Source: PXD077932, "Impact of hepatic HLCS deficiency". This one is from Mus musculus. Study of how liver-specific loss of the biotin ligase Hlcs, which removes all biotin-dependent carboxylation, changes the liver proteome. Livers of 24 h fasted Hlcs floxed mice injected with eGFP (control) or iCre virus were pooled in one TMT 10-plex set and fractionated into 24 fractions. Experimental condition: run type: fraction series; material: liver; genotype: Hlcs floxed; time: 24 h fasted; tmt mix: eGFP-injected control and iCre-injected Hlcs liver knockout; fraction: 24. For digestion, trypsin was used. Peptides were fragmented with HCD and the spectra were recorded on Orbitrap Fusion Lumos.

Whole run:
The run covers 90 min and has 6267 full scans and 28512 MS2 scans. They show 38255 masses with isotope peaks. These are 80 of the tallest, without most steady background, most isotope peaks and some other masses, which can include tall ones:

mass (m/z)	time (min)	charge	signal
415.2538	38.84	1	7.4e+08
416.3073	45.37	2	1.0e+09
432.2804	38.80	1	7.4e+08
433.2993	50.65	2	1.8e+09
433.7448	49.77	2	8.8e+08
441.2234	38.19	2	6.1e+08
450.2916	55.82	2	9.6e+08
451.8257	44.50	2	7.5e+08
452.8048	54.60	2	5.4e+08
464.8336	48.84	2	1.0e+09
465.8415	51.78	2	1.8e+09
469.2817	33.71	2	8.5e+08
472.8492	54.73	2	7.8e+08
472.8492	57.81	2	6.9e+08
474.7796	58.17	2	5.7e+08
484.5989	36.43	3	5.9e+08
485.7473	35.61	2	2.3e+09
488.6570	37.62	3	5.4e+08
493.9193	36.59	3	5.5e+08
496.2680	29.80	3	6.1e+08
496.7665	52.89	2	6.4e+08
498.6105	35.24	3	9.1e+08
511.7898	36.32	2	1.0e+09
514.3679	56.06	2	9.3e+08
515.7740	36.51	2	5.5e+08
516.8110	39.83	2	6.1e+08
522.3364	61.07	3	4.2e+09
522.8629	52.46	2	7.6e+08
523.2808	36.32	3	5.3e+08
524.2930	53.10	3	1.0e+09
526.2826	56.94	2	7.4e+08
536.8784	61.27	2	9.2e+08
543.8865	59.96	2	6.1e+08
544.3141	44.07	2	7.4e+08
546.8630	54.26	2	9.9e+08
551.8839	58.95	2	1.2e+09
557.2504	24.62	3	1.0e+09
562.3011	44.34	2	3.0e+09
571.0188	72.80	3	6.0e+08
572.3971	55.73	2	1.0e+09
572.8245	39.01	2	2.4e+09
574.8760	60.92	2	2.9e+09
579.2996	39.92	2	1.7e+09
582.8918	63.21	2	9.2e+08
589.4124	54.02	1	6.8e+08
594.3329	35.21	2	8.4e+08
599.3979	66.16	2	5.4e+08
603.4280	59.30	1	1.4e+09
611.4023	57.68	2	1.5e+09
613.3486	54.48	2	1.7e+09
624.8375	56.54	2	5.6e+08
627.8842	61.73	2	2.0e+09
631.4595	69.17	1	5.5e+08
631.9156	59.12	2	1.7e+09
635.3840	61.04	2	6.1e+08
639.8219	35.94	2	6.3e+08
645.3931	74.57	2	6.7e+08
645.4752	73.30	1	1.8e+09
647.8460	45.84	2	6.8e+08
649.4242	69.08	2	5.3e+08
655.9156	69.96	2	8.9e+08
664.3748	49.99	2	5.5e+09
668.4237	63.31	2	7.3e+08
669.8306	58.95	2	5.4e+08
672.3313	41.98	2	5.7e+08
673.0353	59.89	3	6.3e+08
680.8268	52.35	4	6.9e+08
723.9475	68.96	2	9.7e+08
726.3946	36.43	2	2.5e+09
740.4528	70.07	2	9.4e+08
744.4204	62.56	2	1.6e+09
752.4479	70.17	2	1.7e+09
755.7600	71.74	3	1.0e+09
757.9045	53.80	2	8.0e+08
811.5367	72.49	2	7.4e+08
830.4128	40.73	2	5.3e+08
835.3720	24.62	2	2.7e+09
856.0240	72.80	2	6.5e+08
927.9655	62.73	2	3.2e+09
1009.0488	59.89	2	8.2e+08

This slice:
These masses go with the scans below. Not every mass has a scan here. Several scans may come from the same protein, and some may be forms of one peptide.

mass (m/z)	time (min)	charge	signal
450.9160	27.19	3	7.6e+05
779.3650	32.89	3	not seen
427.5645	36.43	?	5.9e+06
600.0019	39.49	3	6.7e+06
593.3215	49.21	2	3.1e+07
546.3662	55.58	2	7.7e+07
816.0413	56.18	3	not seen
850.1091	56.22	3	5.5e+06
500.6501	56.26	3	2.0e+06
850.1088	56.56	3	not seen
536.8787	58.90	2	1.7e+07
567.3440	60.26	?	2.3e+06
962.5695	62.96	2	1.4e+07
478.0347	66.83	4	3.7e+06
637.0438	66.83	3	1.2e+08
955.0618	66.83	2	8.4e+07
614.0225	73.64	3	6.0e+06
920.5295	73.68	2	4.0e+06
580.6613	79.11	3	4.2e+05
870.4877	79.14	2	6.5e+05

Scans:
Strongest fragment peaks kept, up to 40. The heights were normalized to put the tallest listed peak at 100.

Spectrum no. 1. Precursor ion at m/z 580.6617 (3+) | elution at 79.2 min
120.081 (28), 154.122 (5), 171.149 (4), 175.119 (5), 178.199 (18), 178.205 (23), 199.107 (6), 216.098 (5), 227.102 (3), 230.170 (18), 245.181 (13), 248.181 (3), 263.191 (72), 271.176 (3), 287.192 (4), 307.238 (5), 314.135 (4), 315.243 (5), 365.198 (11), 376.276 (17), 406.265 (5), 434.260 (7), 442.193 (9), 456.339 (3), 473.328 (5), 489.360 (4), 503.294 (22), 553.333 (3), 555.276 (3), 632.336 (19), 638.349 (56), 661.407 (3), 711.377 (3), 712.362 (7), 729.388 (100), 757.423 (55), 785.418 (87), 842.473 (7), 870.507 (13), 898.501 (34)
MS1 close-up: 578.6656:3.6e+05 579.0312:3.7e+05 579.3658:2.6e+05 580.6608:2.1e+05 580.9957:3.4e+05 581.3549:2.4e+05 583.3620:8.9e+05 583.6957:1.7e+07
Interpreted peaks: y6 at 729.39, b5 at 785.42, b4 at 638.35, a5 at 757.42, b6 at 898.50, imm(F) at 120.08, y4 at 503.29, y5 at 632.34, tag ion at 230.17, a6 at 870.51, y6²⁺ at 365.20, internal-PESQ at 442.19, b2 at 434.26, y7 at 842.47, y6-NH3 at 712.36, internal-PE-CO at 199.11, y1 at 175.12, a2 at 406.27, internal-SQ at 216.10, b1 at 287.19, internal-PES at 314.14, a3 at 553.33, internal-PE at 227.10, internal-PESQI at 555.28, y2-NH3 at 271.18, y6-H2O at 711.38
Likeliest peptide: (tmt)-GFFGFLLPESQIR - 0.99

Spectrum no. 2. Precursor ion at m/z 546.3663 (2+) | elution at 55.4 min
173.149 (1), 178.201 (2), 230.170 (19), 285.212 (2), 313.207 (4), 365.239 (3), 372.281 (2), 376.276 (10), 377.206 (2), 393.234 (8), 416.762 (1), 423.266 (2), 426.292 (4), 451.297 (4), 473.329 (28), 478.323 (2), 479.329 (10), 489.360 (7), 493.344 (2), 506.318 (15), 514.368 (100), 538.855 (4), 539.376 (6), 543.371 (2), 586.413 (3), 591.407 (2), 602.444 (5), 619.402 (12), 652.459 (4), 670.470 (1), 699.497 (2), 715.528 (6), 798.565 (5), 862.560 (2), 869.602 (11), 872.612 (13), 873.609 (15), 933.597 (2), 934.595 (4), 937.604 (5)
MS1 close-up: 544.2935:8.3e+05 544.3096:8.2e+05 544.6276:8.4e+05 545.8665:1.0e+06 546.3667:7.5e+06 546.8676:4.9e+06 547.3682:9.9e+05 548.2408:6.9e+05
Interpreted peaks: tag ion at 230.17, b4 at 506.32, y1 at 376.28, b3 at 393.23, y2 at 489.36, y3 at 586.41, a3 at 365.24, y4 at 699.50, a4 at 478.32
Likeliest peptide: VHRLPLK(tmt) - 0.15 / VHLRPLK(tmt) - 0.10 / other - 0.75
These differ by one swap of neighbours.

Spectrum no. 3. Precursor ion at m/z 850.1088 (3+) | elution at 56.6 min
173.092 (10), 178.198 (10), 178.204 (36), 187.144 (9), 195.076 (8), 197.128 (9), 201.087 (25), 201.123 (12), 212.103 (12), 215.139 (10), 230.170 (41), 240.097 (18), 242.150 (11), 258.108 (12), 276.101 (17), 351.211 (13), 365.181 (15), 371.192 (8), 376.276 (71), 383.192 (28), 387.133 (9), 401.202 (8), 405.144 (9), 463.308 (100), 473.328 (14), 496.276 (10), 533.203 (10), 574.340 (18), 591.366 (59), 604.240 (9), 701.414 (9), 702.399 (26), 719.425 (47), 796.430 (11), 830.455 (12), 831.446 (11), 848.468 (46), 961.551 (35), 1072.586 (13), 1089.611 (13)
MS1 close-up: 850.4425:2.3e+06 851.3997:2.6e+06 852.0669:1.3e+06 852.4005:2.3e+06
Interpreted peaks: y2 at 463.31, y1 at 376.28, y3 at 591.37, y4 at 719.43, y5 at 848.47, tag ion at 230.17, y6 at 961.55, b4-H2O at 383.19, y4-NH3 at 702.40, b2 at 201.09, y3-NH3 at 574.34, internal-QE-H2O at 240.10, internal-QM(ox) at 276.10, y7 at 1089.61, y7-NH3 at 1072.59, y4-H2O²⁺ at 351.21, y5-H2O at 830.46, internal-QE at 258.11, internal-LS at 201.12, y5-NH3 at 831.45, internal-LQ at 242.15, b5-H2O at 496.28, internal-QM(ox)QE at 533.20, a2 at 173.09, internal-TL at 215.14, y4-H2O at 701.41, internal-M(ox)QE-H2O at 387.13, internal-M(ox)QE at 405.14, internal-TL-CO at 187.14, internal-TL-H2O at 197.13, b4 at 401.20, internal-QLE at 371.19
Likeliest peptide: EALSLAQM(ox)QEQTLQLEQQSK(tmt) - 0.90

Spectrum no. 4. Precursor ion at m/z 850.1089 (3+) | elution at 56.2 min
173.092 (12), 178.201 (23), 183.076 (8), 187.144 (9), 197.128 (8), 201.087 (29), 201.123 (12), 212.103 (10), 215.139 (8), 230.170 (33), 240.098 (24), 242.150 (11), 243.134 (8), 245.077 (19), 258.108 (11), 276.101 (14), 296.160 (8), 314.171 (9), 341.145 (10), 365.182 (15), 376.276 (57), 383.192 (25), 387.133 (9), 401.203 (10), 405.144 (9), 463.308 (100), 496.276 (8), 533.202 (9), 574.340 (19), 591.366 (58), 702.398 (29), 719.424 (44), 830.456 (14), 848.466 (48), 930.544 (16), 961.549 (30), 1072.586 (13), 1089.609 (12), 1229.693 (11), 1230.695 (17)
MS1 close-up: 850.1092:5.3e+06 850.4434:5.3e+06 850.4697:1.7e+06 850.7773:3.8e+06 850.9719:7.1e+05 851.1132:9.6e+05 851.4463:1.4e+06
Same precursor as scan 3 and at about the same time. The peaks in common include that scan's b4, y1, y2, y3, y4, y5, y6 and y7.
Interpreted peaks: y2 at 463.31, y3 at 591.37, y1 at 376.28, y5 at 848.47, y4 at 719.42, tag ion at 230.17, y6 at 961.55, y4-NH3 at 702.40, b2 at 201.09, b4-H2O at 383.19, internal-QE-H2O at 240.10, y3-NH3 at 574.34, y5-H2O at 830.46, internal-QM(ox) at 276.10, y7-NH3 at 1072.59, y7 at 1089.61, internal-LS at 201.12, a2 at 173.09, internal-QE at 258.11, internal-LQ at 242.15, b4 at 401.20, internal-QM(ox)QE at 533.20, b3 at 314.17, internal-TL-CO at 187.14, internal-M(ox)QE-H2O at 387.13, internal-M(ox)QE at 405.14, b3-H2O at 296.16, b5-H2O at 496.28, internal-TL at 215.14, internal-TL-H2O at 197.13, internal-LE at 243.13, b2-H2O at 183.08
Likeliest peptide: EALSLAQM(ox)QEQTLQLEQQSK(tmt) - 0.99

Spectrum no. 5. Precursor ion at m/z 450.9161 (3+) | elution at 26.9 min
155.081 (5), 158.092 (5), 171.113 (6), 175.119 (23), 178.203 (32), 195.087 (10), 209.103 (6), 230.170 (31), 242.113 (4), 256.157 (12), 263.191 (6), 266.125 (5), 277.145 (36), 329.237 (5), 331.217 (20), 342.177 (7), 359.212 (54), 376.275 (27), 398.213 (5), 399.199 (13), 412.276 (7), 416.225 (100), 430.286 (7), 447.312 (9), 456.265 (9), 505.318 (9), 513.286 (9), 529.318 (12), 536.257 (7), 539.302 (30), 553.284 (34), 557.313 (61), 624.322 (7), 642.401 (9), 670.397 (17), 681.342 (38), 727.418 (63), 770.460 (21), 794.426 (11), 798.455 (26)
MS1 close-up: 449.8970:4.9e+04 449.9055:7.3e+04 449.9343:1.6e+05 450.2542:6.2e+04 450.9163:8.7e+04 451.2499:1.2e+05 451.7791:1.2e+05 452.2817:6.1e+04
Interpreted peaks: y4 at 416.23, b5 at 727.42, b3 at 557.31, b1 at 359.21, y7 at 681.34, y5²⁺ at 277.15, y5 at 553.28, tag ion at 230.17, b3-H2O at 539.30, b6 at 798.46, y1 at 175.12, a6 at 770.46, a1 at 331.22, b4 at 670.40, y4-NH3 at 399.20, a3 at 529.32, y8 at 794.43, internal-HG at 195.09, a4 at 642.40, b2 at 456.27, y5-NH3 at 536.26, y3-NH3 at 342.18, y6 at 624.32, internal-LG at 171.11, internal-AH at 209.10, internal-GAH at 266.13, y1-NH3 at 158.09, y4-H2O at 398.21, internal-GP at 155.08, internal-GPS at 242.11
Likeliest peptide: (tmt)-EPTLGAHGPSR - 0.99

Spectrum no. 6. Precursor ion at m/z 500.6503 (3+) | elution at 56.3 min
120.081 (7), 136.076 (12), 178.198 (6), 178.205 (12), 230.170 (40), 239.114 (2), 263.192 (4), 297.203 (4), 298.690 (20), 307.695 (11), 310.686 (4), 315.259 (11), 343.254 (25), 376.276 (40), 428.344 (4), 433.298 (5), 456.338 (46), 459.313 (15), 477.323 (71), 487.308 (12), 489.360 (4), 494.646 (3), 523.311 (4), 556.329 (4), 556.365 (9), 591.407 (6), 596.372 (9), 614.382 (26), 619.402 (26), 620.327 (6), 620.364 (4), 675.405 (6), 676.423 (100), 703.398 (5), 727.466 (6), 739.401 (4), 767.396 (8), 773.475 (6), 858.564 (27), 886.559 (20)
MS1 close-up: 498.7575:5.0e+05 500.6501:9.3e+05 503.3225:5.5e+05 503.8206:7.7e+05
Interpreted peaks: b4 at 676.42, y2 at 477.32, b2 at 456.34, tag ion at 230.17, y1 at 376.28, a6 at 858.56, b3 at 619.40, y3 at 614.38, b1 at 343.25, y3-H2O²⁺ at 298.69, b6 at 886.56, y2-H2O at 459.31, imm(Y) at 136.08, a1 at 315.26, y3²⁺ at 307.70, y3-H2O at 596.37, a3 at 591.41, y4 at 727.47, b5 at 773.48, a2 at 428.34, prec-H2O³⁺ at 494.65, internal-HT at 239.11
Likeliest peptide: (tmt)-ILYGPLHTK(tmt) - 0.99

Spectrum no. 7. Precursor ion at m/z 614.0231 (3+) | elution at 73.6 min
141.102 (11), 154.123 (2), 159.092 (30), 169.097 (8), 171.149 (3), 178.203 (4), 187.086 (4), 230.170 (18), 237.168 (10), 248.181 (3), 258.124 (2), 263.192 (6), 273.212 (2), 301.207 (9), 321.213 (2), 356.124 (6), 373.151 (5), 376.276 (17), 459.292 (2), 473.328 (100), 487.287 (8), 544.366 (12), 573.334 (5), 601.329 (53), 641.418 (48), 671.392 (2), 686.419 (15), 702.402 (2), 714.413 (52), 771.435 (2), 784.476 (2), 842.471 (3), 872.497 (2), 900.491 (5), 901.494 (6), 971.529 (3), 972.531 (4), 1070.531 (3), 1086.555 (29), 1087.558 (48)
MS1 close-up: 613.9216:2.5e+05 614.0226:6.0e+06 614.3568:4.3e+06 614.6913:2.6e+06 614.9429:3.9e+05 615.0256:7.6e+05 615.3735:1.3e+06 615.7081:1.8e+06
Interpreted peaks: y2 at 473.33, b3 at 601.33, b4 at 714.41, y4 at 641.42, imm(W) at 159.09, b7 at 1086.56, tag ion at 230.17, y1 at 376.28, a4 at 686.42, y3 at 544.37, internal-PA-CO at 141.10, y2²⁺ at 237.17, b1 at 301.21, b2 at 487.29, internal-PA at 169.10, b5 M+1 at 901.49, b5 at 900.49, internal-WAD at 373.15, a3 at 573.33, b6 at 971.53, a1 at 273.21, a5 at 872.50, y4²⁺ at 321.21, a2 at 459.29, internal-WA at 258.12
Likeliest peptide: (tmt)-AWNIWADIPAPK(tmt) - 0.99

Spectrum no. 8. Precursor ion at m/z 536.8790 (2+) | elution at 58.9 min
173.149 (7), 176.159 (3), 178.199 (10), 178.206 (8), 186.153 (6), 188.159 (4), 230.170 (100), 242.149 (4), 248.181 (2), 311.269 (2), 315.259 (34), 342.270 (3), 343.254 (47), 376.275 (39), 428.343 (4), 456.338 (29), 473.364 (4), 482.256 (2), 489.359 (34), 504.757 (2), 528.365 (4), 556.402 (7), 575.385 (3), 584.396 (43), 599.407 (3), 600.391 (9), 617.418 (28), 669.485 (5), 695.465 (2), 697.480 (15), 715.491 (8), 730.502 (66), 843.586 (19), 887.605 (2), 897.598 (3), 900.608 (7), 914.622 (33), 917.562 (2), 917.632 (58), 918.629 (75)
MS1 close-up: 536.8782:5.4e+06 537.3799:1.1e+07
Interpreted peaks: none
Likeliest peptide: unassigned

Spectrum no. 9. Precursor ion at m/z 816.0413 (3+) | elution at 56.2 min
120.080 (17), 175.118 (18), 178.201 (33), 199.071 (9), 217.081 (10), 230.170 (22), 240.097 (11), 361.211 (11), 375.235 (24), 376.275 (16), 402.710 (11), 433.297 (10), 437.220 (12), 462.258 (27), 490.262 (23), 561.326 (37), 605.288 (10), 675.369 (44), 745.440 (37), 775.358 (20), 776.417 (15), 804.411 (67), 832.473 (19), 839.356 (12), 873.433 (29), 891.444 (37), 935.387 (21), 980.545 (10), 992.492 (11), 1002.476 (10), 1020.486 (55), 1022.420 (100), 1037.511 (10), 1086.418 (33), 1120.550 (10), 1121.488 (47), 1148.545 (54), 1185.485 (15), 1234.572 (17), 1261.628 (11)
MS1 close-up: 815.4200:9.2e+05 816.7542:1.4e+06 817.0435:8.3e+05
Interpreted peaks: y9-CH4SO at 1022.42, b5 at 804.41, b7 at 1020.49, b8 at 1148.55, y10-CH4SO at 1121.49, b4 at 675.37, b3 at 561.33, b6 at 891.44, y9 at 1086.42, b6-H2O at 873.43, b2 at 462.26, y3 at 375.24, y4 at 490.26, tag ion at 230.17, y8-CH4SO at 935.39, y7-CH4SO at 775.36, y1 at 175.12, y11-CH4SO at 1234.57, a5 at 776.42, y10 at 1185.49, y7 at 839.36, b9 at 1261.63, a7 at 992.49, b1 at 361.21, internal-ES at 217.08, y5 at 605.29, a8 at 1120.55, b7-H2O at 1002.48, internal-ES-H2O at 199.07
Likeliest peptide: (tmt)-MTVNESEQLVSC(cam)SM(ox)DDTVR - 0.99

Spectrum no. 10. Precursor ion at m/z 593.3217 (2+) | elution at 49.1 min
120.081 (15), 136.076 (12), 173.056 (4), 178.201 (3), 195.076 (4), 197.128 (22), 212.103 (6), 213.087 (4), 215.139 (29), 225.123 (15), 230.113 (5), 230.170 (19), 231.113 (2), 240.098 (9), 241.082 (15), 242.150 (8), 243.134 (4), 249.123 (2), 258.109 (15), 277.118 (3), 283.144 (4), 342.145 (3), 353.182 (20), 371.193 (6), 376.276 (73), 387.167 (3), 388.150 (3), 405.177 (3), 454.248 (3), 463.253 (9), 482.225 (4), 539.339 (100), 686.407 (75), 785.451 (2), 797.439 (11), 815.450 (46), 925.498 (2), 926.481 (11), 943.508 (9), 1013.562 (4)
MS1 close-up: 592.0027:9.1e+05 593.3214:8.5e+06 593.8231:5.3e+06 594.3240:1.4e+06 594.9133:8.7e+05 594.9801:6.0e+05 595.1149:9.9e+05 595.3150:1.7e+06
Interpreted peaks: y2 at 539.34, y3 at 686.41, y1 at 376.28, y4 at 815.45, a2 at 215.14, b3-H2O at 353.18, tag ion at 230.17, imm(F) at 120.08, b2-H2O at 225.12, internal-QE at 258.11, imm(Y) at 136.08, y5-NH3 at 926.48, y4-H2O at 797.44, y5-H2O²⁺ at 463.25, y5 at 943.51, internal-QE-H2O at 240.10, internal-LQ at 242.15, b3 at 371.19, internal-QE-CO at 230.11, b4-H2O at 482.23, b2 at 243.13, internal-QEF-H2O at 387.17, internal-QEF at 405.18, internal-EF at 277.12, internal-EF-CO at 249.12, y5-H2O at 925.50
Likeliest peptide: ELQEFYK(tmt) - 0.99

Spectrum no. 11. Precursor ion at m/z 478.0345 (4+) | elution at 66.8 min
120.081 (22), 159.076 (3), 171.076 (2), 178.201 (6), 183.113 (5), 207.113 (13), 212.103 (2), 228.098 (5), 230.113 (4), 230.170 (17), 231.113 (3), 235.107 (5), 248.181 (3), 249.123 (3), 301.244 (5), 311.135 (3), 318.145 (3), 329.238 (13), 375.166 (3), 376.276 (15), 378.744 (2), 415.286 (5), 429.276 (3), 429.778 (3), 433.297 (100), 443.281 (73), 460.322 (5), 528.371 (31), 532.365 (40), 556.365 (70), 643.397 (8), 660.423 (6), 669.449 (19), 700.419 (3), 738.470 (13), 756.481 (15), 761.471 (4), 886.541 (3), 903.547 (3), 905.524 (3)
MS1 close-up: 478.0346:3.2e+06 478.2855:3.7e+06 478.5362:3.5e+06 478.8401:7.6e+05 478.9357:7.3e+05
Interpreted peaks: y2 at 433.30, b2 at 443.28, b3 at 556.37, y3 at 532.37, a3 at 528.37, imm(F) at 120.08, b4 at 669.45, tag ion at 230.17, b5 at 756.48, y1 at 376.28, internal-SF-CO at 207.11, b1 at 329.24, b5-H2O at 738.47, y4-NH3 at 643.40, y4 at 660.42, a2 at 415.29, a1 at 301.24, internal-SF at 235.11, y5 at 761.47, internal-TQ at 230.11, y7 at 905.52, internal-FT at 249.12, b6 at 903.55, internal-TG at 159.08, internal-FT-H2O at 231.11, internal-TQ-H2O at 212.10
Likeliest peptide: (tmt)-VNLLSFTGSTQVGK(tmt) - 0.99

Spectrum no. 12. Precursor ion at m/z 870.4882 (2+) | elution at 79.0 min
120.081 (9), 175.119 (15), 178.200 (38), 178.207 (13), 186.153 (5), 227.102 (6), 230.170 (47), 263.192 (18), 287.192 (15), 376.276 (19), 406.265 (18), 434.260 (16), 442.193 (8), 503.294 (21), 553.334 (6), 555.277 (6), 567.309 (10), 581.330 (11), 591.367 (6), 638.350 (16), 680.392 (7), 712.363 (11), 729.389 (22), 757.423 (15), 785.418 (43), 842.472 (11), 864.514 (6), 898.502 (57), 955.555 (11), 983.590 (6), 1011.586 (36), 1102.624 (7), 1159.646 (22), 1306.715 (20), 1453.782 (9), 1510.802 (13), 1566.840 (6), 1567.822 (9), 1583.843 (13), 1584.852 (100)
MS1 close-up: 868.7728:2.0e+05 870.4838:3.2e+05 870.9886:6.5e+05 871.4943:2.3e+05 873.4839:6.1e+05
The same neutral mass as scan 1, at another charge and at about the same time. Shared peaks include that scan's b2, b4, b5, b6, y1, y4, y6 and y7.
Interpreted peaks: b6 at 898.50, tag ion at 230.17, b5 at 785.42, b7 at 1011.59, y6 at 729.39, y10 at 1159.65, y4 at 503.29, y11 at 1306.72, a2 at 406.27, b4 at 638.35, b2 at 434.26, y1 at 175.12, a5 at 757.42, b1 at 287.19, y7 at 842.47, y6-NH3 at 712.36, y8 at 955.56, b3 at 581.33, imm(F) at 120.08, y12 at 1453.78, internal-PESQ at 442.19, y9 at 1102.62, internal-PE at 227.10, a3 at 553.33, a7 at 983.59, internal-PESQI at 555.28
Likeliest peptide: (tmt)-GFFGFLLPESQIR - 0.99

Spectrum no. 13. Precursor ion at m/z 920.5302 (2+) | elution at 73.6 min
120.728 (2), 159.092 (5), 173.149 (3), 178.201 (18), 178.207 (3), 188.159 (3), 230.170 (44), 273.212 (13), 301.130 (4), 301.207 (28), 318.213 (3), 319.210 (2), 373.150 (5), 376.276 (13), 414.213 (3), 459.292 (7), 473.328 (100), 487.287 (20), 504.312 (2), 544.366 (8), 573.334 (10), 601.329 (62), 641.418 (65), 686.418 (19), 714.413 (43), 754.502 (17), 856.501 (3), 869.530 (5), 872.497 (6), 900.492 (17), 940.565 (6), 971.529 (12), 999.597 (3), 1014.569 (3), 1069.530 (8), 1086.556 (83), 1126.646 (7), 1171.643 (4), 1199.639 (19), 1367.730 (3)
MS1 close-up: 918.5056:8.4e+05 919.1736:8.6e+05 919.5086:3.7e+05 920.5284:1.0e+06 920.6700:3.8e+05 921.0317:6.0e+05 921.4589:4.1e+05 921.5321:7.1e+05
The same neutral mass as scan 7, at another charge and at about the same time. The peaks in common include that scan's b4, b5, b6, b7, y1, y2, y3 and y4.
Interpreted peaks: y2 at 473.33, b7 at 1086.56, y4 at 641.42, b3 at 601.33, tag ion at 230.17, b4 at 714.41, b1 at 301.21, b2 at 487.29, a4 at 686.42, b8 at 1199.64, y5 at 754.50, b5 at 900.49, y1 at 376.28, a1 at 273.21, b6 at 971.53, a3 at 573.33, y3 at 544.37, b7-NH3 at 1069.53, y8 at 1126.65, a2 at 459.29, y7 at 940.57, a5 at 872.50, internal-WAD at 373.15, imm(W) at 159.09, y6 at 869.53, a8 at 1171.64, internal-WN at 301.13, b10 at 1367.73, internal-WNI at 414.21
Likeliest peptide: (tmt)-AWNIWADIPAPK(tmt) - 0.99

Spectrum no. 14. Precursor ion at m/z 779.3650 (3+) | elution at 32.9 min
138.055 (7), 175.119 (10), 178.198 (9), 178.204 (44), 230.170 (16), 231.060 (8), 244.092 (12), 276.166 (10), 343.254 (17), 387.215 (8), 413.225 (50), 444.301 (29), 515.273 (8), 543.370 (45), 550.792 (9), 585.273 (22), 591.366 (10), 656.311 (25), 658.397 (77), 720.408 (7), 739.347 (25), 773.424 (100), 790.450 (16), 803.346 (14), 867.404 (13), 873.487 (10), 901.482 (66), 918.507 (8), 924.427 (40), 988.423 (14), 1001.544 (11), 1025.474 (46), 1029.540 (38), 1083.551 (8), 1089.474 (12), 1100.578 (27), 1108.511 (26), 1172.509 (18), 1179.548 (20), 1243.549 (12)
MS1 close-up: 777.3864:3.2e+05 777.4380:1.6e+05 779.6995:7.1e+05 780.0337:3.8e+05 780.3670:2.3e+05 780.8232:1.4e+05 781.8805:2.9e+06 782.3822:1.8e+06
Interpreted peaks: b5 at 773.42, b4 at 658.40, b6 at 901.48, y3 at 413.23, y10-CH4SO at 1025.47, b3 at 543.37, y9-CH4SO at 924.43, b7 at 1029.54, b2 at 444.30, b8 at 1100.58, y7-CH4SO at 739.35, y6 at 656.31, y5 at 585.27, y11-CH4SO at 1172.51, b1 at 343.25, tag ion at 230.17, y9 at 988.42, y7 at 803.35, y8-CH4SO at 867.40, y12-CH4SO at 1243.55, y10 at 1089.47, internal-DQ at 244.09, a7 at 1001.54, a6 at 873.49, y2 at 276.17, y1 at 175.12, internal-DD at 231.06, b8-NH3 at 1083.55
Likeliest peptide: (tmt)-LTVDDQQAM(ox)TGQM(ox)AGDHTR - 0.99

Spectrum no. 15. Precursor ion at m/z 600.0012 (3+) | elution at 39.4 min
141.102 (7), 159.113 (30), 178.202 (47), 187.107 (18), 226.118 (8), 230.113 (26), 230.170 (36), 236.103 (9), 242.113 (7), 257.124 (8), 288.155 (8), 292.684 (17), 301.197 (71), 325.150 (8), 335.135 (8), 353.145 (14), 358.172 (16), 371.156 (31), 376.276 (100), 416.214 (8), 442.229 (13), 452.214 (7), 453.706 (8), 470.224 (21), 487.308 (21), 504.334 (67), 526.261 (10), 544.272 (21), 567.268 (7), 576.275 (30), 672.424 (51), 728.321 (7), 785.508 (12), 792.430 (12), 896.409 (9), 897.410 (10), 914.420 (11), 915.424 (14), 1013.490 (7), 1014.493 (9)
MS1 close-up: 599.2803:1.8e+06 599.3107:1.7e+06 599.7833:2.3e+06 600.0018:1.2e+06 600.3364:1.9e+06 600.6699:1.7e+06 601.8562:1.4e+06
Interpreted peaks: y1 at 376.28, y3²⁺ at 301.20, y2 at 504.33, y4 at 672.42, tag ion at 230.17, internal-PGSE at 371.16, a2 at 159.11, internal-TQ at 230.11, b5 at 544.27, y2-NH3 at 487.31, internal-PGSEV at 470.22, b2 at 187.11, y3-NH3²⁺ at 292.68, internal-TQQ at 358.17, y5 at 785.51, b9 at 914.42, b5-H2O at 526.26, b9-H2O M+1 at 897.41, b10 M+1 at 1014.49, b9-H2O at 896.41, internal-QP at 226.12, internal-QQ at 257.12, b3 at 288.16, b4 at 416.21, internal-PGS at 242.11, b10 at 1013.49
Likeliest peptide: SVTQQPGSEVIAPQK(tmt) - 0.99

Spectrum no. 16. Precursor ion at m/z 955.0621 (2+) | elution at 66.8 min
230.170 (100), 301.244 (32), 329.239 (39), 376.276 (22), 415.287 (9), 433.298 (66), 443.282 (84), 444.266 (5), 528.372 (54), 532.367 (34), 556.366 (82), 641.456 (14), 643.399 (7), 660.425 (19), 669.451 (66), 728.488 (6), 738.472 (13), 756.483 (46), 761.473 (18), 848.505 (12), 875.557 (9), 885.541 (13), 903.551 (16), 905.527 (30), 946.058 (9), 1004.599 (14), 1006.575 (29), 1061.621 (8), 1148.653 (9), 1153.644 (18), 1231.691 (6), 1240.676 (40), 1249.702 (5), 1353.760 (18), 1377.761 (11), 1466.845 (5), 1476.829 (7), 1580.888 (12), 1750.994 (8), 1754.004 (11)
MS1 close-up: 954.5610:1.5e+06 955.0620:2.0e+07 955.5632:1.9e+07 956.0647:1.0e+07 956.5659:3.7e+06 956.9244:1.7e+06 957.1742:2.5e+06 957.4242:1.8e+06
Same neutral mass as scan 11, in a different charge state and at about the same time. Shared peaks include that scan's b5, b6, y1, y2, y3, y4, y5 and y7.
Interpreted peaks: tag ion at 230.17, b2 at 443.28, b3 at 556.37, y2 at 433.30, b4 at 669.45, a3 at 528.37, b5 at 756.48, y10 at 1240.68, b1 at 329.24, y3 at 532.37, a1 at 301.24, y7 at 905.53, y8 at 1006.58, y1 at 376.28, y4 at 660.43, y5 at 761.47, y11 at 1353.76, y9 at 1153.64, b6 at 903.55, b7 at 1004.60, a4 at 641.46, b5-H2O at 738.47, b6-H2O at 885.54, y13 at 1580.89, y6 at 848.51, b11 at 1377.76, prec-H2O²⁺ at 946.06, a6 at 875.56, b9 at 1148.65, a2 at 415.29, b8 at 1061.62, y4-NH3 at 643.40, b12 at 1476.83, a5 at 728.49, b10-H2O at 1231.69, y12 at 1466.85, b10 at 1249.70, y7-H2O²⁺ at 444.27
Likeliest peptide: (tmt)-VNLLSFTGSTQVGK(tmt) - 0.99

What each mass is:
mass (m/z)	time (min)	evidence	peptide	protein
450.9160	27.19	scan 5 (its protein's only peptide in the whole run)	(tmt)-EPTLGAHGPSR	Raver1 (rests on one peptide)
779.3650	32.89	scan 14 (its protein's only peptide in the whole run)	(tmt)-LTVDDQQAM(ox)TGQM(ox)AGDHTR	Nrxn1 (rests on one peptide)
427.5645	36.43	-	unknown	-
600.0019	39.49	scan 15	SVTQQPGSEVIAPQK(tmt)	Vars1
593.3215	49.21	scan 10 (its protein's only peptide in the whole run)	ELQEFYK(tmt)	Cd9 (rests on one peptide)
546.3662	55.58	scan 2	VHRLPLK(tmt) (only a guess)	-
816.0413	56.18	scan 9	(tmt)-MTVNESEQLVSC(cam)SM(ox)DDTVR	Wdr1
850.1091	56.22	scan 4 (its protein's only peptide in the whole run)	EALSLAQM(ox)QEQTLQLEQQSK(tmt)	Atad3a (rests on one peptide)
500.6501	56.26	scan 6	(tmt)-ILYGPLHTK(tmt)	Aldh7a1
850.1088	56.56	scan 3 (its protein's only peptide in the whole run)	EALSLAQM(ox)QEQTLQLEQQSK(tmt)	Atad3a (rests on one peptide)
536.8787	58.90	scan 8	unknown	-
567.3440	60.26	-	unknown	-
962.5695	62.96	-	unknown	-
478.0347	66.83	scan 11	(tmt)-VNLLSFTGSTQVGK(tmt)	Aldh7a1
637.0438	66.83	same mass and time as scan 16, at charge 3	(tmt)-VNLLSFTGSTQVGK(tmt)	Aldh7a1
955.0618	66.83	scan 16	(tmt)-VNLLSFTGSTQVGK(tmt)	Aldh7a1
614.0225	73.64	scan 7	(tmt)-AWNIWADIPAPK(tmt)	Aldh7a1
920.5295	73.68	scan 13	(tmt)-AWNIWADIPAPK(tmt)	Aldh7a1
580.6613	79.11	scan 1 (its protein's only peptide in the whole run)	(tmt)-GFFGFLLPESQIR	Cpb1 (rests on one peptide)
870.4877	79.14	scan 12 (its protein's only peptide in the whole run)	(tmt)-GFFGFLLPESQIR	Cpb1 (rests on one peptide)

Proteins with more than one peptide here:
- Scans 6, 7, 11, 13 and 16: 3 peptides of Alpha-aminoadipic semialdehyde dehydrogenase (Aldh7a1, Q9DBF1). These scans cover residues 98-109, 267-280 and 367-375 of its 539 residues.